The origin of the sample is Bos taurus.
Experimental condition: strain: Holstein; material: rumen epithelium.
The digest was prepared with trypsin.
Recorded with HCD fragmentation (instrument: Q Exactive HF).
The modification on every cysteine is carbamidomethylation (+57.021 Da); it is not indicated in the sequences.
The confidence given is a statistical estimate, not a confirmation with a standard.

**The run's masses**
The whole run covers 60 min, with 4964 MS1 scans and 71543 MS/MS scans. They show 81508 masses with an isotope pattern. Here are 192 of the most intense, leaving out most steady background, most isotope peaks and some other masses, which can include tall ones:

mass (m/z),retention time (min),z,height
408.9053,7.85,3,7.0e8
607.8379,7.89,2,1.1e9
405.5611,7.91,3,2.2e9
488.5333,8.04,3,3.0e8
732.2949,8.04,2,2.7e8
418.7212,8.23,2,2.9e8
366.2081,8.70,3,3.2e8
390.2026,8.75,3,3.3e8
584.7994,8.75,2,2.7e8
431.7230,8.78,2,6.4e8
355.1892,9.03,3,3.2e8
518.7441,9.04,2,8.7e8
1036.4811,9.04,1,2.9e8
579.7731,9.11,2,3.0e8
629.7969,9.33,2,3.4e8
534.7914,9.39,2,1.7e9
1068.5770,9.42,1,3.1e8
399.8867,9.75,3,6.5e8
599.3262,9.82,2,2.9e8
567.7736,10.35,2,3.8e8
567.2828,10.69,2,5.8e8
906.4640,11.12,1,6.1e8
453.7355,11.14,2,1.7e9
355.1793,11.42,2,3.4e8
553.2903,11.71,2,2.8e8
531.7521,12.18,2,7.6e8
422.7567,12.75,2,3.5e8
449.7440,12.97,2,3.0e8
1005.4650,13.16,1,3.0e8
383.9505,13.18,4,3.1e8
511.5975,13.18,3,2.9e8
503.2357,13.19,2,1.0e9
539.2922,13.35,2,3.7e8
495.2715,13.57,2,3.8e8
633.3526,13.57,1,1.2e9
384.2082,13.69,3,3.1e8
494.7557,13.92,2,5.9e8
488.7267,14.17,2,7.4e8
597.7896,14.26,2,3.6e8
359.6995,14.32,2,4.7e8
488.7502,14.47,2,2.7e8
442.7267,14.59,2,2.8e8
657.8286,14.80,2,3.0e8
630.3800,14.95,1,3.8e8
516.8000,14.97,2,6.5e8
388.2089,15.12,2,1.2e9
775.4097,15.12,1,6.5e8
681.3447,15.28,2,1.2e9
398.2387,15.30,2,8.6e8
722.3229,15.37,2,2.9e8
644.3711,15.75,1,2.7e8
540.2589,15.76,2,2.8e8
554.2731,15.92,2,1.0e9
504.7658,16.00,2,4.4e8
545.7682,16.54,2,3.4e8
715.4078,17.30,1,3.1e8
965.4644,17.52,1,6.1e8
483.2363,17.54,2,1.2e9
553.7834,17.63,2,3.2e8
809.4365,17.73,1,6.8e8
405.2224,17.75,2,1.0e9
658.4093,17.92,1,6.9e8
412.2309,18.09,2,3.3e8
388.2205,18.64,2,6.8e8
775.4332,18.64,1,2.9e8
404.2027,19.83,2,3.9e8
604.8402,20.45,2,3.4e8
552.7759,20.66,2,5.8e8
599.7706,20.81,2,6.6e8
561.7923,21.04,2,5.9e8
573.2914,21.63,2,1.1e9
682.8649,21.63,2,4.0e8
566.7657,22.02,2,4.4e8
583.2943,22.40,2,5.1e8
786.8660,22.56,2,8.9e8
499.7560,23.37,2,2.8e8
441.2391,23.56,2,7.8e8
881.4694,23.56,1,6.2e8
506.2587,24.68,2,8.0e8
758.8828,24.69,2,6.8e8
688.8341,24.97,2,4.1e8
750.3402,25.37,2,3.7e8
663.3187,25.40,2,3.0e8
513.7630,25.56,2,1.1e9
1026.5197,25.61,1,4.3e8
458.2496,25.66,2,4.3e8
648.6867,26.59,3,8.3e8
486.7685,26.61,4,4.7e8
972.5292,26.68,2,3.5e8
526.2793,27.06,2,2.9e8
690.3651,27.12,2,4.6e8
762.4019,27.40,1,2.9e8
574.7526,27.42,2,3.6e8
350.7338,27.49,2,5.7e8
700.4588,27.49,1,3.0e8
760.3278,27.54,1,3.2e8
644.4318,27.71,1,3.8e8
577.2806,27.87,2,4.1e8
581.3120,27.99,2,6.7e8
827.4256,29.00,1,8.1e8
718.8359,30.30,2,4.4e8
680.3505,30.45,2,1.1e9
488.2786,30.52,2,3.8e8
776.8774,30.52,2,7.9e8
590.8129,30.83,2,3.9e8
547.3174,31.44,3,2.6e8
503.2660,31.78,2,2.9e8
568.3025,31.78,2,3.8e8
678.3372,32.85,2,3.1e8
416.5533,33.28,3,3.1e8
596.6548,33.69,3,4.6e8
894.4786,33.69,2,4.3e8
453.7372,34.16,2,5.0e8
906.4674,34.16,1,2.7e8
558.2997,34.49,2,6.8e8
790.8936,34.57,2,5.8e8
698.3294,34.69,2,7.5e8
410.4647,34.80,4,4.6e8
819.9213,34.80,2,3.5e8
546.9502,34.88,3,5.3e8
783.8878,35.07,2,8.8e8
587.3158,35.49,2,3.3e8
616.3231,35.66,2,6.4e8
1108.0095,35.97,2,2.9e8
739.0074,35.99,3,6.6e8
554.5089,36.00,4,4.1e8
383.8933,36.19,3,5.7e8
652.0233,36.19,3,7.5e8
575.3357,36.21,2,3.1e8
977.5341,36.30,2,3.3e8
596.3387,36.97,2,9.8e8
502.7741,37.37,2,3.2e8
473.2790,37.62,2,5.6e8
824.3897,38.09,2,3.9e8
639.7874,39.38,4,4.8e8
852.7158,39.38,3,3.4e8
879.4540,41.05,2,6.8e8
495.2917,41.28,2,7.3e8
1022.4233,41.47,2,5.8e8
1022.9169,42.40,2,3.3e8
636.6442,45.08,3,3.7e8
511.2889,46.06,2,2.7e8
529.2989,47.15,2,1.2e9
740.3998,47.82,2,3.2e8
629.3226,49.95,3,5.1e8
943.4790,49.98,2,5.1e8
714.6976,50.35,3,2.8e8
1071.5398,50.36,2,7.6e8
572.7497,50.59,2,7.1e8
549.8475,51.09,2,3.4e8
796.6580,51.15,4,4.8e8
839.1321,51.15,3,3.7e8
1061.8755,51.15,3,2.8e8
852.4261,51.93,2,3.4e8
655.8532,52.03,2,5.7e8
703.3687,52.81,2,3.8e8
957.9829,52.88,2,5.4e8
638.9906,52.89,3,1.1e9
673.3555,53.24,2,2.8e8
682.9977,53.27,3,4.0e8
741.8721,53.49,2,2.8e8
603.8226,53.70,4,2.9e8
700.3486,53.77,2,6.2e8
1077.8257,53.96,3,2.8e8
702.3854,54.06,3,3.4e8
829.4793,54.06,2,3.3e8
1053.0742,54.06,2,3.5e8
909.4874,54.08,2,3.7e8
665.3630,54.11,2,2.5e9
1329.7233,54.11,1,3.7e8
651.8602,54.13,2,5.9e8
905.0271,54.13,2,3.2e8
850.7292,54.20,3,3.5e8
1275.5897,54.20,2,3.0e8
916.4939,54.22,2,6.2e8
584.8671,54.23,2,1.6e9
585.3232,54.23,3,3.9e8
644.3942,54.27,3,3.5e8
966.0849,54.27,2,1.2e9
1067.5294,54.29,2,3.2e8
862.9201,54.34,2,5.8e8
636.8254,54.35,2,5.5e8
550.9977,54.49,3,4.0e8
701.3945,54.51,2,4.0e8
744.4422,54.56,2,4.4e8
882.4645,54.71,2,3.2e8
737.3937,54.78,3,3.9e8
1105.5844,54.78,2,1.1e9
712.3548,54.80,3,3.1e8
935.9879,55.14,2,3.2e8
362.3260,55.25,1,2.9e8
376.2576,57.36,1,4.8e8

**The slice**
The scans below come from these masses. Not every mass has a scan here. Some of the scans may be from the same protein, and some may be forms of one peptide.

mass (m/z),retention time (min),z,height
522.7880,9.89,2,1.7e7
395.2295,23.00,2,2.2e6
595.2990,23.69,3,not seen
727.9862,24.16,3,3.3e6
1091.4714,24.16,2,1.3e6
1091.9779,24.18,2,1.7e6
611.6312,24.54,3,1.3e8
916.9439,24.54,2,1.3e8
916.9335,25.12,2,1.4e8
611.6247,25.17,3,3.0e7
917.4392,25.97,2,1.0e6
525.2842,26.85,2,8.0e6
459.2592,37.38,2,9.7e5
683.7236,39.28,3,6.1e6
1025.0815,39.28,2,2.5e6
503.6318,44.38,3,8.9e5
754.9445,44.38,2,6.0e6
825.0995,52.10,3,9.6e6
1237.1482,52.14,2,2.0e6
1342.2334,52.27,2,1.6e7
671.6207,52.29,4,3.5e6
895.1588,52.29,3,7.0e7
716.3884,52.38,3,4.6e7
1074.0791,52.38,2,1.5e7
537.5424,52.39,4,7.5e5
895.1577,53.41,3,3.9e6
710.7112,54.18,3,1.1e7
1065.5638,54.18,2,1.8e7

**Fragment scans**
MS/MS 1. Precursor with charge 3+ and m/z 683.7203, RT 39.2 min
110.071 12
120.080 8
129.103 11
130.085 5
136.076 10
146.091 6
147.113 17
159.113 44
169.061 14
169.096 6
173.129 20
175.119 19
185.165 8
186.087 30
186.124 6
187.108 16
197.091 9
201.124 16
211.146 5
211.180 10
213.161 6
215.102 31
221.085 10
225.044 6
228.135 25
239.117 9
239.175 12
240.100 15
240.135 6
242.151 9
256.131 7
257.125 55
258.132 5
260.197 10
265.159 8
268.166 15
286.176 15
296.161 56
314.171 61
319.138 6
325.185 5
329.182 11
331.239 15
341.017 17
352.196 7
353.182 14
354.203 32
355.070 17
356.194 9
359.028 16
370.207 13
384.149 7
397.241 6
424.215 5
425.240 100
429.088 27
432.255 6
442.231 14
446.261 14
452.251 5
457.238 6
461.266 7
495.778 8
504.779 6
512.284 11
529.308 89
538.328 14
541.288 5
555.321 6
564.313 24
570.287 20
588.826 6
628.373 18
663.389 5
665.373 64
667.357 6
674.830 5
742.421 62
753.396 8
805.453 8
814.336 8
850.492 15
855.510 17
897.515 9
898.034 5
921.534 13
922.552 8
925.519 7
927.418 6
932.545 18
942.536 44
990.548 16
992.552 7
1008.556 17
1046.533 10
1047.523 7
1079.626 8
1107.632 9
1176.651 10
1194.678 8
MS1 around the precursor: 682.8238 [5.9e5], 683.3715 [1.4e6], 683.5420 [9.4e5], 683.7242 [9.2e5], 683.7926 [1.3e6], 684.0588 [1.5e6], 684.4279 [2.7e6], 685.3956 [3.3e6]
Matches:
* GQAAGRPLVASVSLNVPASVR	99%
Peaks accounted for: 169.061 (b2-NH3) | 175.119 (y1) | 186.087 (b2) | 239.117 (b3-H2O) | 240.100 (b3-NH3) | 256.131 (internal PAS) | 257.125 (b3) | 265.159 (y5++) | 268.166 (internal VPA) | 432.255 (y4) | 461.266 (b10++) | 495.778 (b11-H2O++) | 504.779 (b11++) | 512.284 (y5-NH3) | 529.308 (y5) | 541.288 (b6) | 588.826 (b13-H2O++) | 628.373 (y6) | 742.421 (y7) | 850.492 (b9) | 855.510 (y8) | 921.534 (b10) | 925.519 (y9-NH3) | 932.545 (y19++) | 942.536 (y9) | 990.548 (b11-H2O) | 1008.556 (b11) | 1079.626 (a12) | 1107.632 (b12) | 1176.651 (b13-H2O) | 1194.678 (b13)

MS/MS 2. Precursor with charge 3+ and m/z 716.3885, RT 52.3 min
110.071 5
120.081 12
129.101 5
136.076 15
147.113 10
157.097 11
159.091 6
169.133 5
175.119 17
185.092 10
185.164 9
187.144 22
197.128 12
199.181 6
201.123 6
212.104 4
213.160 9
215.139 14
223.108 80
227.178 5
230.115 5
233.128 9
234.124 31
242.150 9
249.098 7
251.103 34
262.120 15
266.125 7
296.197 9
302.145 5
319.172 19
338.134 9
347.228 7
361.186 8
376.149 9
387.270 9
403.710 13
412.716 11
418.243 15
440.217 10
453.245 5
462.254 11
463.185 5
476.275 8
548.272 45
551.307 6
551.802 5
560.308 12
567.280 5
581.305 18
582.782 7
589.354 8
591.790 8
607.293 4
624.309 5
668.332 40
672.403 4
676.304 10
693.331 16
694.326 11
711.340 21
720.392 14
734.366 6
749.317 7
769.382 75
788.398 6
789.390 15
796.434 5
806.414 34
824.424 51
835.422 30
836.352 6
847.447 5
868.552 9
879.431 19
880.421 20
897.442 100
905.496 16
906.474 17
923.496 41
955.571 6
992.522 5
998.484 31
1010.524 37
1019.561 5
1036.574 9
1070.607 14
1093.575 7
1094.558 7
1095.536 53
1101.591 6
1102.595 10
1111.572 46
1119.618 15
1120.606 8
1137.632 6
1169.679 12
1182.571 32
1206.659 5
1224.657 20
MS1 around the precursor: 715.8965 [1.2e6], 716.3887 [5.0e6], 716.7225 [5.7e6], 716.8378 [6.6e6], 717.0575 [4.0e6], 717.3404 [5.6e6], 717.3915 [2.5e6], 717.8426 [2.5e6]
Matches:
* QHTSLGSLVLTIQTSYVGSR	99%
Peaks accounted for: 110.071 (immonium H) | 129.101 (internal VG-CO) | 136.076 (immonium Y) | 157.097 (internal VG) | 175.119 (y1) | 185.164 (internal LV-CO) | 187.144 (internal LT-CO) | 197.128 (internal LT-H2O) | 201.123 (internal SL) | 212.104 (internal QT-H2O) | 213.160 (internal LV) | 215.139 (internal LT) | 230.115 (internal QT) | 242.150 (internal IQ) | 249.098 (b2-NH3) | 266.125 (b2) | 302.145 (y3-NH3) | 319.172 (y3) | 403.710 (b8-H2O++) | 412.716 (b8++) | 418.243 (y4) | 440.217 (y8-H2O++) | 453.245 (b9-H2O++) | 462.254 (b9++) | 560.308 (b11-H2O++) | 567.280 (b5) | 581.305 (y5) | 624.309 (b6) | 668.332 (y6) | 693.331 (b7-H2O) | 711.340 (b7) | 769.382 (y7) | 796.434 (a8) | 806.414 (b8-H2O) | 824.424 (b8) | 879.431 (y8-H2O) | 880.421 (y8-NH3) | 897.442 (y8) | 906.474 (b9-NH3) | 923.496 (b9) | 992.522 (y9-H2O) | 1010.524 (y9) | 1019.561 (b10-NH3) | 1036.574 (b10) | 1093.575 (y10-H2O) | 1094.558 (y10-NH3) | 1111.572 (y10) | 1119.618 (b11-H2O) | 1120.606 (b11-NH3) | 1137.632 (b11) | 1206.659 (y11-H2O) | 1224.657 (y11)
Likely co-fragmented peptide: SYSPYDMLESIK, charge 2, m/z 716.84; its peaks: 147.113 (y1) | 251.103 (b2) | 338.134 (b3) | 347.228 (y3) | 589.354 (y5) | 720.392 (y6) | 835.422 (y7) | 998.484 (y8) | 1095.536 (y9) | 1182.571 (y10)

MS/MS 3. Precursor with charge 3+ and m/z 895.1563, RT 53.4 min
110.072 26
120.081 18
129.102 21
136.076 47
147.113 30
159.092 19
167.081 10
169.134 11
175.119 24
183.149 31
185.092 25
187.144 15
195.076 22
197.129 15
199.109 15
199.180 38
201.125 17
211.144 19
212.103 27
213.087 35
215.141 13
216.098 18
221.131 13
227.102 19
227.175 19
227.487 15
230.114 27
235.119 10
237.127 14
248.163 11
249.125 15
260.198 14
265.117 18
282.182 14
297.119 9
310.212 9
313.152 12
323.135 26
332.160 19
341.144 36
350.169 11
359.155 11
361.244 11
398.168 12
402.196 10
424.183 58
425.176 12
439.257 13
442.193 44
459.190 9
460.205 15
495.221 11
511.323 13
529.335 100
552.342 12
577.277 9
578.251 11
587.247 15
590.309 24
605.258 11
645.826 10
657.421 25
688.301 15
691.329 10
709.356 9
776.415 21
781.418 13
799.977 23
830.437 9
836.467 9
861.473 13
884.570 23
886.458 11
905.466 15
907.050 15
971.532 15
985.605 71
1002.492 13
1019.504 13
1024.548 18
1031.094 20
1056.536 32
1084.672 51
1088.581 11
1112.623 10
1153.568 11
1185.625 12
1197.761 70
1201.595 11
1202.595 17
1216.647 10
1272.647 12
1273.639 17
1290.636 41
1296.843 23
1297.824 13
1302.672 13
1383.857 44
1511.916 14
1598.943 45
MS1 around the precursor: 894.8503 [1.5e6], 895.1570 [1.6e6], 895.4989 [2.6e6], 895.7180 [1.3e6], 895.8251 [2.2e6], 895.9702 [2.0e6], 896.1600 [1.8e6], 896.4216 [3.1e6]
Matches:
* ETQTYTFTISQSVLVTNLKPATIK	99%
Peaks accounted for: 120.081 (immonium F) | 129.102 (y1-H2O) | 136.076 (immonium Y) | 147.113 (y1) | 187.144 (internal TI-CO) | 197.129 (internal TI-H2O) | 201.125 (internal IS) | 212.103 (internal TQ-H2O) | 213.087 (b2-H2O) | 215.141 (internal TI) | 216.098 (internal SQ) | 221.131 (internal TF-CO) | 230.114 (internal TQ) | 249.125 (internal TF) | 260.198 (y2) | 265.117 (internal TY) | 332.160 (internal TFT-H2O) | 341.144 (b3-H2O) | 350.169 (internal TFT) | 359.155 (b3) | 361.244 (y3) | 402.196 (internal SQSV) | 442.193 (b4-H2O) | 460.205 (b4) | 511.323 (y5-H2O) | 529.335 (y5) | 605.258 (b5-H2O) | 657.421 (y6) | 799.977 (y15++) | 884.570 (y8) | 907.050 (y17++) | 985.605 (y9) | 1031.094 (y19++) | 1084.672 (y10) | 1112.623 (y20++) | 1197.761 (y11) | 1296.843 (y12) | 1383.857 (y13) | 1511.916 (y14) | 1598.943 (y15)

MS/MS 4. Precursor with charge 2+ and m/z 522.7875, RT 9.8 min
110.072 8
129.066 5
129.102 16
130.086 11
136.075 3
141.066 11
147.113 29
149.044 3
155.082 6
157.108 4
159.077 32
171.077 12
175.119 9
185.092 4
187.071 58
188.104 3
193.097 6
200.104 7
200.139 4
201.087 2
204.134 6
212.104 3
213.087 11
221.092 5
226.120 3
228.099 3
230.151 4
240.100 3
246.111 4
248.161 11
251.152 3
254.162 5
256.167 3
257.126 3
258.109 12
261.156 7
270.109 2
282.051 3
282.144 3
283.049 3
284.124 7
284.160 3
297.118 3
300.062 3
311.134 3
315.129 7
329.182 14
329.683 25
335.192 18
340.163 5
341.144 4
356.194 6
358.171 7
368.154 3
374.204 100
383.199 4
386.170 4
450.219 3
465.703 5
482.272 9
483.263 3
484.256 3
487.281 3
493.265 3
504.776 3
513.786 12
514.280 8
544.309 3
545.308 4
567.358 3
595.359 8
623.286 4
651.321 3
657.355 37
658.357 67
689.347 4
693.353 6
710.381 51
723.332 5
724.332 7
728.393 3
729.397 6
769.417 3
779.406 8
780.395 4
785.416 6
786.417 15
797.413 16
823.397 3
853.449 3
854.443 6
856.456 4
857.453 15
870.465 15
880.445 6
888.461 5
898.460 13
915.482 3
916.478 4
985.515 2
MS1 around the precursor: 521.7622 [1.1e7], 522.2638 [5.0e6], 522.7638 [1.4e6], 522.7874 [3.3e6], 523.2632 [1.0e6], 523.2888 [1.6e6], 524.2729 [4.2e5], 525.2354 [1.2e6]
Matches:
* RPEVLDSTK	99%
Peaks accounted for: 129.102 (y1-H2O) | 130.086 (y1-NH3) | 147.113 (y1) | 230.151 (y2-H2O) | 248.161 (y2) | 254.162 (b2) | 335.192 (y3) | 383.199 (b3) | 450.219 (y4) | 482.272 (b4) | 513.786 (precursor-H2O++) | 514.280 (precursor-NH3++) | 567.358 (a5) | 595.359 (b5) | 693.353 (b6-NH3) | 710.381 (b6) | 769.417 (a7) | 779.406 (b7-H2O) | 780.395 (b7-NH3) | 797.413 (b7) | 870.465 (y8-H2O) | 880.445 (b8-H2O) | 888.461 (y8) | 898.460 (b8)

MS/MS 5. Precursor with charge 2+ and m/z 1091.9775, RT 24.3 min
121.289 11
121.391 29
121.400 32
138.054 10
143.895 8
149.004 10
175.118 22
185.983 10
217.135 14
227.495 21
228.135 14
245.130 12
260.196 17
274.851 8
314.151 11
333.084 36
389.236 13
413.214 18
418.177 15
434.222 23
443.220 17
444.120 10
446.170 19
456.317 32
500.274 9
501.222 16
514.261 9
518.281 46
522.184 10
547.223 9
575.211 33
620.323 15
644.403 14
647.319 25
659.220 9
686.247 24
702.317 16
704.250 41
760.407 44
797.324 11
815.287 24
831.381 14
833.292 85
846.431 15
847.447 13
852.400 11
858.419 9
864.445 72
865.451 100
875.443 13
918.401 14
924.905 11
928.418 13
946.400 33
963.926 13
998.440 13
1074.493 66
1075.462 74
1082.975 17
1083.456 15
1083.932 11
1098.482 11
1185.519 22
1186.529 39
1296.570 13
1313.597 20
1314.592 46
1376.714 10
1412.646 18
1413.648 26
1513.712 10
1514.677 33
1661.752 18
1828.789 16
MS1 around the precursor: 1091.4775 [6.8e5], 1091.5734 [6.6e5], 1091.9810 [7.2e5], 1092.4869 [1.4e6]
Matches:
* YGDGEFTVQSTTGHCVHMR at M+1	75%
* YGDGEFTVQ(deam)STTGHCVHMR	15%
Fragments explained for the first candidate: 175.118 (y1) | 443.220 (y3) | 522.184 (b5) | 702.317 (y5) | 1082.975 (precursor-NH3++) | 1098.482 (y9) | 1185.519 (b11) | 1186.529 (b11 isotope) | 1296.570 (y11-NH3) | 1313.597 (y11) | 1314.592 (y11 isotope) | 1412.646 (y12) | 1413.648 (y12 isotope) | 1513.712 (y13) | 1828.789 (y16-H2O)

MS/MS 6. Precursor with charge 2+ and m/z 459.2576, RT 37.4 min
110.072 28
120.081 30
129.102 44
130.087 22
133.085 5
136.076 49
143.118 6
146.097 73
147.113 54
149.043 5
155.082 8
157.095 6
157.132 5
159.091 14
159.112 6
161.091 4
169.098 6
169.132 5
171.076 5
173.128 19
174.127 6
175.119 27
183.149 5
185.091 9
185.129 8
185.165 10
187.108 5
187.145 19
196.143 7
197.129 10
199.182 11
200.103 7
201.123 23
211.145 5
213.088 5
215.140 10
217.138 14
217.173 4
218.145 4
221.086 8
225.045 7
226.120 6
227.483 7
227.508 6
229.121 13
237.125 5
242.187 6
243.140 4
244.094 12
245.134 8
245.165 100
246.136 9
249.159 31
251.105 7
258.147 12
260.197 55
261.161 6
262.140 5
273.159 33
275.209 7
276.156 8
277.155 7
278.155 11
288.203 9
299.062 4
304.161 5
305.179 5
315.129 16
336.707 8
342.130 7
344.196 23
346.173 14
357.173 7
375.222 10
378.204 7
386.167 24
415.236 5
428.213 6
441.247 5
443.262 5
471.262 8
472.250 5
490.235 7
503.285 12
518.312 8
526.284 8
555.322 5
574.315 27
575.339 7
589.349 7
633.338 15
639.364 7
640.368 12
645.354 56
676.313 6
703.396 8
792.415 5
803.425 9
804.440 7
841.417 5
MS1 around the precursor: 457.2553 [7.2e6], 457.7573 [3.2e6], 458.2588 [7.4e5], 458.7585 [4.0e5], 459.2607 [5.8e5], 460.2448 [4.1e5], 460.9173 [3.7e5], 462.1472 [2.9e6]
Matches:
* KQSAIQDK	25%
Peaks accounted for: 129.102 (y1-H2O) | 130.087 (y1-NH3) | 147.113 (y1) | 243.140 (y4-H2O++) | 262.140 (y2) | 344.196 (b3) | 415.236 (b4) | 503.285 (y4) | 574.315 (y5)

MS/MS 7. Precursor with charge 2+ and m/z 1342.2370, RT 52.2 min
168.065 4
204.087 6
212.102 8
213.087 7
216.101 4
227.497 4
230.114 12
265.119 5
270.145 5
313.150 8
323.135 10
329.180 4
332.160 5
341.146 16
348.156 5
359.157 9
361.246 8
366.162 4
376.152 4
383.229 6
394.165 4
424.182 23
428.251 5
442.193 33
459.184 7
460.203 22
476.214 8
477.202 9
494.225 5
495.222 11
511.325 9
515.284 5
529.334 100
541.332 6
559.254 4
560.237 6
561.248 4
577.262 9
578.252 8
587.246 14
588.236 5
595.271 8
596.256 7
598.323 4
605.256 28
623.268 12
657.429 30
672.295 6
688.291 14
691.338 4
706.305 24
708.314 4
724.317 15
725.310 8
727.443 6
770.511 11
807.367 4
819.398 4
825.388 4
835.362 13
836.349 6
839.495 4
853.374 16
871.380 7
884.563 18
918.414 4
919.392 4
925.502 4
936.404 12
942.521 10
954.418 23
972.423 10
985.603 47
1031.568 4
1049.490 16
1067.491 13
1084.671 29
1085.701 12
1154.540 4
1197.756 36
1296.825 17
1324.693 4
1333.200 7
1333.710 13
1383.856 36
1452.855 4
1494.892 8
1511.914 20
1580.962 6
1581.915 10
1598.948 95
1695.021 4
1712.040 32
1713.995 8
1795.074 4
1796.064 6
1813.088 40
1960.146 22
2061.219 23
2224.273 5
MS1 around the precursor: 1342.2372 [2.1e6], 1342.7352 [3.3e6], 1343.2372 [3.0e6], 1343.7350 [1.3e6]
The same neutral mass as scan 3, at another charge. The peaks in common include that scan's y8, y9, y10, y11, y12, y13, y14 and y15.
Matches:
* ETQTYTFTISQSVLVTNLKPATIK	99%
Peaks accounted for: 212.102 (internal TQ-H2O) | 213.087 (b2-H2O) | 230.114 (internal TQ) | 265.119 (internal TY) | 270.145 (internal PAT) | 329.180 (internal ISQ) | 341.146 (b3-H2O) | 359.157 (b3) | 361.246 (y3) | 383.229 (internal PATI) | 428.251 (internal QSVL) | 442.193 (b4-H2O) | 460.203 (b4) | 494.225 (internal TQTY) | 511.325 (y5-H2O) | 529.334 (y5) | 595.271 (a5) | 605.256 (b5-H2O) | 623.268 (b5) | 657.429 (y6) | 706.305 (b6-H2O) | 724.317 (b6) | 770.511 (y7) | 853.374 (b7-H2O) | 871.380 (b7) | 884.563 (y8) | 954.418 (b8-H2O) | 972.423 (b8) | 985.603 (y9) | 1067.491 (b9-H2O) | 1084.671 (y10) | 1154.540 (b10-H2O) | 1197.756 (y11) | 1296.825 (y12) | 1333.710 (precursor-NH3++) | 1383.856 (y13) | 1494.892 (y14-NH3) | 1511.914 (y14) | 1581.915 (y15-NH3) | 1598.948 (y15) | 1695.021 (y16-NH3) | 1712.040 (y16) | 1795.074 (y17-H2O) | 1796.064 (y17-NH3) | 1813.088 (y17) | 1960.146 (y18) | 2061.219 (y19) | 2224.273 (y20)

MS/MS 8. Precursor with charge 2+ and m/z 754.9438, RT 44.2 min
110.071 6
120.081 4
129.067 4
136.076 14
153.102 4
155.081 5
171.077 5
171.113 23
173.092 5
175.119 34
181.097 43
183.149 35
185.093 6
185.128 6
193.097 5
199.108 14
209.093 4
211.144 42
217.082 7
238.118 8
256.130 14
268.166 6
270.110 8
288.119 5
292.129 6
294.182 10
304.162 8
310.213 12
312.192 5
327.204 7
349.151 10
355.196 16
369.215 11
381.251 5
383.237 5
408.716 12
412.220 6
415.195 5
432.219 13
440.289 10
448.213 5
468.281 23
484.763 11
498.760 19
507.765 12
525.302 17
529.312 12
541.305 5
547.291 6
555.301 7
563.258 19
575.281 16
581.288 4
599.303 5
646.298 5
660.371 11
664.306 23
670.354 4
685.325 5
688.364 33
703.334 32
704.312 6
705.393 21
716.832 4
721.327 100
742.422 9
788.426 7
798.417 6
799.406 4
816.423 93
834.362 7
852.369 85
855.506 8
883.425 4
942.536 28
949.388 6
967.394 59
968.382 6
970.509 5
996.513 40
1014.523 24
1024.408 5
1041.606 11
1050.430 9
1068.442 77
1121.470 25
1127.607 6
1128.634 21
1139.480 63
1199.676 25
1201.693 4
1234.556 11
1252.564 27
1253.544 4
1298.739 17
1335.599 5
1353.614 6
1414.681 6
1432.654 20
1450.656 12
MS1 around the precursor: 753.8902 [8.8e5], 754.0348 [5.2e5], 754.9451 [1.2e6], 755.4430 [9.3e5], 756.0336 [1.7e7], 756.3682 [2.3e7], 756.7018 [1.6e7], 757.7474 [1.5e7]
Against scan 1, this peptide measures about 540.27 Da lighter. Recurring here: scan 1's y1, y5, y7, y8 and y9. Moved by the same mass: scan 1's b11 to 468.281 (b5 here).
Matches:
* PLVASVSLNVPASVR	99%
Peaks accounted for: 175.119 (y1) | 183.149 (a2) | 211.144 (b2) | 310.213 (b3) | 381.251 (b4) | 440.289 (a5) | 468.281 (b5) | 529.312 (y5) | 742.422 (y7) | 855.506 (y8) | 942.536 (y9) | 1041.606 (y10) | 1128.634 (y11) | 1199.676 (y12) | 1298.739 (y13)

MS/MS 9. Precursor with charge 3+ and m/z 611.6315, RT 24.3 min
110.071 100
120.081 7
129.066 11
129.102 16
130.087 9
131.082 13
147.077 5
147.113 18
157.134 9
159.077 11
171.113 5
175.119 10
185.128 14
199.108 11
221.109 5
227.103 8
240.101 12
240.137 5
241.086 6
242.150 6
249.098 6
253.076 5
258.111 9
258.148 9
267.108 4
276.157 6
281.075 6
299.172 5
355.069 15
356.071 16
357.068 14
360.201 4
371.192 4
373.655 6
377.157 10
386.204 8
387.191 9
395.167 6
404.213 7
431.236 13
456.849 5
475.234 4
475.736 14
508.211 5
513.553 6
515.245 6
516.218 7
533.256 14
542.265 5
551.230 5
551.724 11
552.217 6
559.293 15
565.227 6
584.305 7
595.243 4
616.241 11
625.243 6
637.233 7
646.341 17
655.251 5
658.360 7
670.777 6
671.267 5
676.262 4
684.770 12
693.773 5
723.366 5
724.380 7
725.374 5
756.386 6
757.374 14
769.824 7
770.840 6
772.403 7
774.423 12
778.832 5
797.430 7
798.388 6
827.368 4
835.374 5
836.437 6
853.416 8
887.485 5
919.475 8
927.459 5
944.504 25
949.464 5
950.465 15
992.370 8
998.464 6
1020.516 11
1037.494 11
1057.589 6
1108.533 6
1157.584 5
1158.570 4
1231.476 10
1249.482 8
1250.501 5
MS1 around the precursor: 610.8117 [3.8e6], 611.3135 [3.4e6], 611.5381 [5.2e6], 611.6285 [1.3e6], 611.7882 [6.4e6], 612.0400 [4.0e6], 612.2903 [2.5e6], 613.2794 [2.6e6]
Matches:
* SAQNFQHTFNVQAANR	99%
Peaks accounted for: 110.071 (immonium H) | 120.081 (immonium F) | 131.082 (a2) | 159.077 (b2) | 175.119 (y1) | 299.172 (internal VQA) | 360.201 (y3) | 431.236 (y4) | 542.265 (y5-NH3) | 559.293 (y5) | 658.360 (y6) | 772.403 (y7) | 919.475 (y8) | 1020.516 (y9) | 1157.584 (y10)

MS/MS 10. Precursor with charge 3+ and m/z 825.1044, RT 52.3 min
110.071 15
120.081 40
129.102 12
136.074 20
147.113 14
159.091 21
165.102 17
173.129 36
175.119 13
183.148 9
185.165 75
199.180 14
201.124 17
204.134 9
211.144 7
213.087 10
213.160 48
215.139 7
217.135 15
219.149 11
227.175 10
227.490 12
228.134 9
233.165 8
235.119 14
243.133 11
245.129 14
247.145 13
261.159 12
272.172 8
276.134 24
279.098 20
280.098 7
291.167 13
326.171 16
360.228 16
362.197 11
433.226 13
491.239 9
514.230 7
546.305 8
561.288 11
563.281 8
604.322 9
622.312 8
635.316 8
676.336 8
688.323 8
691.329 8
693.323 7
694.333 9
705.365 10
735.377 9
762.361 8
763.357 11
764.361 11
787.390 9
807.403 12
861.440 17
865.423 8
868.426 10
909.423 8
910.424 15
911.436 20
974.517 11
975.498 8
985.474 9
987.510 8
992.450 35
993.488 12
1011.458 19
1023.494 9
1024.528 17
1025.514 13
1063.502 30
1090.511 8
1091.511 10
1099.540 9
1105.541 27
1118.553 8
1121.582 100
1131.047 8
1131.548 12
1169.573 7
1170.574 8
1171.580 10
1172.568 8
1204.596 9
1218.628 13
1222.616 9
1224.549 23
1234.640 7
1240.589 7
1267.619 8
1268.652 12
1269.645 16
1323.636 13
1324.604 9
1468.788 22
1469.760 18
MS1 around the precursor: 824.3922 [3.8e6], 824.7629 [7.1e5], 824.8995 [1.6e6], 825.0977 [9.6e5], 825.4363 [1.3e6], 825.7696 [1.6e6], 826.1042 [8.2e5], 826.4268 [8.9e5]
Matches:
* LVFQQEM(ox)LPHIPGVYTLEASGK	90%
Peaks accounted for: 110.071 (immonium H) | 120.081 (immonium F) | 129.102 (y1-H2O) | 136.074 (immonium Y) | 147.113 (y1) | 185.165 (a2) | 204.134 (y2) | 213.160 (b2) | 291.167 (y3) | 360.228 (b3) | 362.197 (y4) | 491.239 (y5) | 561.288 (y11++) | 604.322 (y6) | 705.365 (y7) | 868.426 (y8) | 987.510 (b8-H2O) | 993.488 (y18++) | 1024.528 (y10) | 1121.582 (y11) | 1131.047 (y20++) | 1131.548 (y20++ isotope) | 1171.580 (y21-H2O++) | 1222.616 (b10-NH3) | 1234.640 (y12) | 1468.788 (y14)

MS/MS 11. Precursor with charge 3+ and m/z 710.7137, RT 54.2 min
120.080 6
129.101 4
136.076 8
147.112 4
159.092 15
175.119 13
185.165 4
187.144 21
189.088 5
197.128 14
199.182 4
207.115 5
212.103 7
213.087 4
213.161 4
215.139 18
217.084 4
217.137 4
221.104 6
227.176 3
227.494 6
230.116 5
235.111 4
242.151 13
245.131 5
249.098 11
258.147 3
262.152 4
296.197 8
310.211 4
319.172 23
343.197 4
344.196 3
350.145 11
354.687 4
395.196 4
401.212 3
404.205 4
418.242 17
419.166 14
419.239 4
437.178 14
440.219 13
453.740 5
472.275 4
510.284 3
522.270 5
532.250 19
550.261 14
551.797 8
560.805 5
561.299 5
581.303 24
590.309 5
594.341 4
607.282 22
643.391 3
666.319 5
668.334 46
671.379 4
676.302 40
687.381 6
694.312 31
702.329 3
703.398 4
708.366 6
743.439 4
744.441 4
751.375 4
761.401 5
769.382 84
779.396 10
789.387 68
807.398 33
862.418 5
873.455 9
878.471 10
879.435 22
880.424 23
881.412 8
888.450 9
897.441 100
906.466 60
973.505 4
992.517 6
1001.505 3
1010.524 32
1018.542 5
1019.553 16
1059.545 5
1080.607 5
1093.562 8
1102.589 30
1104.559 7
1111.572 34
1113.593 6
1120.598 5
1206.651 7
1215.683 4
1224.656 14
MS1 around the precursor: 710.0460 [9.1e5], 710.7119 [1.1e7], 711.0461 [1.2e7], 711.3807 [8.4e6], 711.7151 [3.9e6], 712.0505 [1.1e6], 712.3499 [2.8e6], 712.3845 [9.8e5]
Relative to scan 2, this peptide measures about 17.02 Da lighter. Shared peaks include that scan's y4, y5, y6, y7, y8, y9, y10 and y11. Shifted by that mass: scan 2's b2 to 249.098, b5 to 550.261, b6 to 607.282, b7 to 694.312, b8 to 807.398.
Matches:
* (pyro)-QHTSLGSLVLTIQTSYVGSR	99%
Peaks accounted for: 136.076 (immonium Y) | 175.119 (y1) | 185.165 (internal LV-CO) | 187.144 (internal LT-CO) | 189.088 (internal TS) | 197.128 (internal LT-H2O) | 213.161 (internal LV) | 215.139 (internal LT) | 221.104 (a2) | 242.151 (internal IQ) | 249.098 (b2) | 258.147 (internal SLG) | 262.152 (y2) | 319.172 (y3) | 343.197 (internal TIQ) | 350.145 (b3) | 395.196 (b8-H2O++) | 401.212 (y4-NH3) | 404.205 (b8++) | 418.242 (y4) | 419.166 (b4-H2O) | 437.178 (b4) | 440.219 (y8-H2O++) | 453.740 (b9++) | 510.284 (b10++) | 522.270 (a5) | 532.250 (b5-H2O) | 550.261 (b5) | 551.797 (b11-H2O++) | 560.805 (b11++) | 581.303 (y5) | 607.282 (b6) | 666.319 (a7) | 668.334 (y6) | 676.302 (b7-H2O) | 694.312 (b7) | 751.375 (y7-H2O) | 769.382 (y7) | 789.387 (b8-H2O) | 807.398 (b8) | 878.471 (a9) | 879.435 (y8-H2O) | 888.450 (b9-H2O) | 897.441 (y8) | 906.466 (b9) | 992.517 (y9-H2O) | 1010.524 (y9) | 1019.553 (b10) | 1093.562 (y10-H2O) | 1102.589 (b11-H2O) | 1111.572 (y10) | 1120.598 (b11) | 1206.651 (y11-H2O) | 1224.656 (y11)

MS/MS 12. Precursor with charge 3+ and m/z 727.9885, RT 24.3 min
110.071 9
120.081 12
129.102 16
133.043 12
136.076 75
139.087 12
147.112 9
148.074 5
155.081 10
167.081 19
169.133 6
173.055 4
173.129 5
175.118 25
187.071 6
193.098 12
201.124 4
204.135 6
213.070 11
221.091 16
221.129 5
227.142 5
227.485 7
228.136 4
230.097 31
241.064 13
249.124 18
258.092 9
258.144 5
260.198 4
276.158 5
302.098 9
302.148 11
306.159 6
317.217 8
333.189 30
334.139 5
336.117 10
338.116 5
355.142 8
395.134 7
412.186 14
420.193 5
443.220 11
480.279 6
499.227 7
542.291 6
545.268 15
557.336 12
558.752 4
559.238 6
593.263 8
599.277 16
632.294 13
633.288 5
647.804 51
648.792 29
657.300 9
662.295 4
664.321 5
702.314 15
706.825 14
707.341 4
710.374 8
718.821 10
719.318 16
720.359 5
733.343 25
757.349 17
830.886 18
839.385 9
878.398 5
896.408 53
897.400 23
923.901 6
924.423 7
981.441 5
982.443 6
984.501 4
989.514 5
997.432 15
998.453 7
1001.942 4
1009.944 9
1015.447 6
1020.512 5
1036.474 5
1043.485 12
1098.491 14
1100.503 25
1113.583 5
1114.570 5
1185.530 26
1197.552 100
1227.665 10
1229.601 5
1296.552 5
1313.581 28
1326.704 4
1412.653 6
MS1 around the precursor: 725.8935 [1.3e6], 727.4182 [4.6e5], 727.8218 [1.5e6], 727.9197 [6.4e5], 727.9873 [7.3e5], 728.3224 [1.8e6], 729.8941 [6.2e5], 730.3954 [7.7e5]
Matches:
* YGDGEFTVQSTTGHCVHMR	99%
Peaks accounted for: 110.071 (immonium H) | 120.081 (immonium F) | 133.043 (immonium C(cam)) | 136.076 (immonium Y) | 175.118 (y1) | 193.098 (a2) | 221.091 (b2) | 302.098 (internal DGE) | 306.159 (y2) | 334.139 (internal GEF) | 336.117 (b3) | 420.193 (y6++) | 443.220 (y3) | 499.227 (y8++) | 542.291 (y4) | 593.263 (y10++) | 648.792 (y11-NH3++) | 657.300 (y11++) | 702.314 (y5) | 706.825 (y12++) | 757.349 (y13++) | 830.886 (y14++) | 839.385 (y6) | 896.408 (y7) | 981.441 (y17++) | 997.432 (b9) | 1009.944 (y18++) | 1098.491 (y9) | 1185.530 (y10) | 1296.552 (y11-NH3) | 1313.581 (y11) | 1412.653 (y12)

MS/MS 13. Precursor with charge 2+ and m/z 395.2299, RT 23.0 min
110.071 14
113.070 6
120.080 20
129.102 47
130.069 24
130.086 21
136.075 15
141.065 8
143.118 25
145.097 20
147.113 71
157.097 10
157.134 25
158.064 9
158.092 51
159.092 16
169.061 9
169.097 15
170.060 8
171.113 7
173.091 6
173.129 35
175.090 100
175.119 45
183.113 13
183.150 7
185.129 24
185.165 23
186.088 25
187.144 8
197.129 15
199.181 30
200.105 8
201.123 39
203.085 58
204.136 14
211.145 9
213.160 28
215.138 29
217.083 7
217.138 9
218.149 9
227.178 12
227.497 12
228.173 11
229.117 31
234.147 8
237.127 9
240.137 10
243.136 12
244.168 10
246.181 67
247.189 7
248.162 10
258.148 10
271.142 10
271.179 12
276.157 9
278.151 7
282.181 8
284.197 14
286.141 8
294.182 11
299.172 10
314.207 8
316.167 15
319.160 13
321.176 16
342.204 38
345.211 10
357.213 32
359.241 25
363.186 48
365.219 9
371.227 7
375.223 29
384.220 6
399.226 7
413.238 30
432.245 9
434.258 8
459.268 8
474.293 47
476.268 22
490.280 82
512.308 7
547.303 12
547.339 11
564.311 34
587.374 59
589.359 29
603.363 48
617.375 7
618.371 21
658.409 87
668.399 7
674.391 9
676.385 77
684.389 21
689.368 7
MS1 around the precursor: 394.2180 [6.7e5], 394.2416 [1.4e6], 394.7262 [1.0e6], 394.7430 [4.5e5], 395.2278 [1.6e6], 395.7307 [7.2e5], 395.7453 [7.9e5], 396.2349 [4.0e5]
Matches:
* MAIVEVK	99%
Peaks accounted for: 129.102 (y1-H2O) | 130.086 (y1-NH3) | 147.113 (y1) | 175.090 (a2) | 203.085 (b2) | 246.181 (y2) | 284.197 (internal AIV) | 316.167 (b3) | 342.204 (internal IVE) | 357.213 (y3-H2O) | 375.223 (y3) | 413.238 (internal AIVE) | 474.293 (y4) | 587.374 (y5) | 658.409 (y6)

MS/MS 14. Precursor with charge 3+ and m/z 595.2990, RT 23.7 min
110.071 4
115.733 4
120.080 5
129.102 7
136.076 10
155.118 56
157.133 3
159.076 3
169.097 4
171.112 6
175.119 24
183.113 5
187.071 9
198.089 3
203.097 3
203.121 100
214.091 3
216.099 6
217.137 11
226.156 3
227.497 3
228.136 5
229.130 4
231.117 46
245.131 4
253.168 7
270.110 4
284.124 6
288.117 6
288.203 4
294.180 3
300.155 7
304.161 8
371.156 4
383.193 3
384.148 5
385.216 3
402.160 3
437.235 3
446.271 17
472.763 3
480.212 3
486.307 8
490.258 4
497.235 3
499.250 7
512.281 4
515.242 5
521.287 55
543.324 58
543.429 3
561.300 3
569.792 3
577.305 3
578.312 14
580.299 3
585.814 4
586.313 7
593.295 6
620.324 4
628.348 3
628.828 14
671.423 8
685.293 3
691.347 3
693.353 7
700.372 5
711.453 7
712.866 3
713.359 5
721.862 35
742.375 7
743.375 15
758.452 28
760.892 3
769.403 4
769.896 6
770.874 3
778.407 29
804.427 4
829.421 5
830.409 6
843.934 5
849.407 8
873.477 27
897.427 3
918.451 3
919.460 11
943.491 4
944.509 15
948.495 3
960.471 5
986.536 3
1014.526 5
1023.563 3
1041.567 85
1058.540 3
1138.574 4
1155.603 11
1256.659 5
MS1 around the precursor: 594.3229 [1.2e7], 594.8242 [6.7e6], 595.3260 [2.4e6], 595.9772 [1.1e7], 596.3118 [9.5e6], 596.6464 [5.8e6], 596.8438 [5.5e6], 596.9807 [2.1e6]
Matches: no confident match

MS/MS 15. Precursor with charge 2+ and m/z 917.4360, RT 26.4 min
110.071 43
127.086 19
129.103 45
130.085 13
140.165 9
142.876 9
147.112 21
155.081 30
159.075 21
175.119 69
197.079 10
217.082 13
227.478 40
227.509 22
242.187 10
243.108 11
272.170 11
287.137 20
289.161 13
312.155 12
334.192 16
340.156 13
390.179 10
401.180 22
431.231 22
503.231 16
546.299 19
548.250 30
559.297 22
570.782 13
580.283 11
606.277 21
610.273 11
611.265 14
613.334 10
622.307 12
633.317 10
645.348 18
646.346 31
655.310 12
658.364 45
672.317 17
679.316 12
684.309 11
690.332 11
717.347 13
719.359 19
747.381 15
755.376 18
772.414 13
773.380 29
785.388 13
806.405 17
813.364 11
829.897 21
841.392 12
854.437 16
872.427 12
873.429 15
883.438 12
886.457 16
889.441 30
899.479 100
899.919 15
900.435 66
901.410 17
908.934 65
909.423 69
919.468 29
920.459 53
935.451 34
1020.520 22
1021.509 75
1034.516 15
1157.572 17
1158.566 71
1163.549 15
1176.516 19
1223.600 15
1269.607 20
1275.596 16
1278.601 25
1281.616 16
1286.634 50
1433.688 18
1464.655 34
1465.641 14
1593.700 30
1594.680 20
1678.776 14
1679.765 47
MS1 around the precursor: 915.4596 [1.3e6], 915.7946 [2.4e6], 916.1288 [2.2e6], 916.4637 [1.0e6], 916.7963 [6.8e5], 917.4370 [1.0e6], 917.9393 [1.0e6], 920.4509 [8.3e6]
Relative to scan 9, this peptide measures about 0.98 Da heavier. Recurring here: scan 9's b2, y1, y4, y5 and y6. Shifted by that mass: scan 9's y7 to 773.380, y8 to 920.459, y9 to 1021.509, y10 to 1158.566.
Matches:
* SAQNFQHTFN(deam)VQAANR	98%
Peaks accounted for: 110.071 (immonium H) | 159.075 (b2) | 175.119 (y1) | 287.137 (b3) | 289.161 (y2) | 390.179 (internal QNF) | 401.180 (b4) | 431.231 (y4) | 548.250 (b5) | 559.297 (y5) | 570.782 (y10-H2O++) | 658.364 (y6) | 717.347 (y12++) | 773.380 (y7) | 813.364 (b7) | 829.897 (y14-NH3++) | 908.934 (precursor-NH3++) | 920.459 (y8) | 1021.509 (y9) | 1158.566 (y10) | 1176.516 (b10) | 1269.607 (y11-NH3) | 1275.596 (b11) | 1286.634 (y11) | 1433.688 (y12)

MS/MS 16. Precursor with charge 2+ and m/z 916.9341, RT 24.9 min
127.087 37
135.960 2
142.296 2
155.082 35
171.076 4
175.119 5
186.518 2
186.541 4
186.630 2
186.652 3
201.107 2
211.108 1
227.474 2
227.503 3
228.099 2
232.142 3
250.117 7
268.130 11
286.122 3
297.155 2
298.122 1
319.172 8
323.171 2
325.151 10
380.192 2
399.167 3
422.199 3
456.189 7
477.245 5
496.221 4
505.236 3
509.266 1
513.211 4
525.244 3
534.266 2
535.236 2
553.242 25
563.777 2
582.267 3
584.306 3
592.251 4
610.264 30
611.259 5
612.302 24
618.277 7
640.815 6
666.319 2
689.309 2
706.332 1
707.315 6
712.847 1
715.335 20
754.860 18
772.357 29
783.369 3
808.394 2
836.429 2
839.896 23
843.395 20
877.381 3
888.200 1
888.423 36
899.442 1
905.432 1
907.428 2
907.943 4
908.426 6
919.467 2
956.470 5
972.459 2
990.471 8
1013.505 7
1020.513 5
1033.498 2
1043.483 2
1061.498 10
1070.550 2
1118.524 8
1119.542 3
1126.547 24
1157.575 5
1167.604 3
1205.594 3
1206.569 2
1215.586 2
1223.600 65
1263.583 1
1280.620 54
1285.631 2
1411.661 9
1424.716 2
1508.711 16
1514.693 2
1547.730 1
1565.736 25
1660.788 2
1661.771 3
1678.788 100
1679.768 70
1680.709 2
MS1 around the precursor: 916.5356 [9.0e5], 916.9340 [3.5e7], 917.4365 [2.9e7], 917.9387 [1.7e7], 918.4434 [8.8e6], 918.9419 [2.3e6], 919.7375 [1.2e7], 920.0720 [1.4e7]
Same neutral mass as scan 9, at another charge. Recurring here: that scan's y1, y8, y9 and y10.
Matches:
* SAQNFQHTFNVQAANR	90%
Peaks accounted for: 175.119 (y1) | 907.943 (precursor-H2O++) | 908.426 (precursor-NH3++) | 919.467 (y8) | 1020.513 (y9) | 1157.575 (y10) | 1285.631 (y11)

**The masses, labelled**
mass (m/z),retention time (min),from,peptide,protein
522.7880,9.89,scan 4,RPEVLDSTK,UQCRFS1
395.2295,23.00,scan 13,MAIVEVK,A2ML1
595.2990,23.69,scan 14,not assigned,-
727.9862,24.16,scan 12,YGDGEFTVQSTTGHCVHMR,HNRNPF
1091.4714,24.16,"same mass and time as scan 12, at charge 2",YGDGEFTVQSTTGHCVHMR,HNRNPF
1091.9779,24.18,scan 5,YGDGEFTVQSTTGHCVHMR at M+1 (uncertain),HNRNPF
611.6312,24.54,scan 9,SAQNFQHTFNVQAANR,A2ML1
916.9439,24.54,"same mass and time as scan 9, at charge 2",SAQNFQHTFNVQAANR,A2ML1
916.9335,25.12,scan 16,SAQNFQHTFNVQAANR,A2ML1
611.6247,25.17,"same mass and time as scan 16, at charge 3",SAQNFQHTFNVQAANR,A2ML1
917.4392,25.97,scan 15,SAQNFQHTFN(deam)VQAANR,A2ML1
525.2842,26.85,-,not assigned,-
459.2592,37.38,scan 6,KQSAIQDK (only a guess),"TTF2, if the peptide is right"
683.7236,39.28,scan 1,GQAAGRPLVASVSLNVPASVR,UQCRFS1
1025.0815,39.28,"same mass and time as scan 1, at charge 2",GQAAGRPLVASVSLNVPASVR,UQCRFS1
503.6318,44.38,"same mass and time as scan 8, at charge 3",PLVASVSLNVPASVR,UQCRFS1
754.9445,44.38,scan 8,PLVASVSLNVPASVR,UQCRFS1
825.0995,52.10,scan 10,LVFQQEM(ox)LPHIPGVYTLEASGK,A2ML1
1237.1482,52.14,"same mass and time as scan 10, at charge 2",LVFQQEM(ox)LPHIPGVYTLEASGK,A2ML1
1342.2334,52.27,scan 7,ETQTYTFTISQSVLVTNLKPATIK,A2ML1
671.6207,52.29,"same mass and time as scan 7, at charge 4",ETQTYTFTISQSVLVTNLKPATIK,A2ML1
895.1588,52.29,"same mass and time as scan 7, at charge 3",ETQTYTFTISQSVLVTNLKPATIK,A2ML1
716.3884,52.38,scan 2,QHTSLGSLVLTIQTSYVGSR,A2ML1
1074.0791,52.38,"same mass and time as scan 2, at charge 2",QHTSLGSLVLTIQTSYVGSR,A2ML1
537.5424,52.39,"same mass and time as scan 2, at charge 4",QHTSLGSLVLTIQTSYVGSR,A2ML1
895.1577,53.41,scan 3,ETQTYTFTISQSVLVTNLKPATIK,A2ML1
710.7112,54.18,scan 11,(pyro)-QHTSLGSLVLTIQTSYVGSR,A2ML1
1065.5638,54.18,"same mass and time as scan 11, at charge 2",(pyro)-QHTSLGSLVLTIQTSYVGSR,A2ML1

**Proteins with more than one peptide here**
- Scans 1, 4 and 8: 3 peptides of Cytochrome b-c1 complex subunit Rieske, mitochondrial (UQCRFS1, P13272). These scans cover residues 57-77 and 93-101 of its 274 residues.
- Scans 2, 3, 7, 9, 10, 11, 13, 15 and 16: 5 peptides of Alpha-2-macroglobulin like 1 (A2ML1, F1MB32). These scans cover residues 1272-1309, 1344-1363, 1368-1374 and 1415-1438 of its 1458 residues.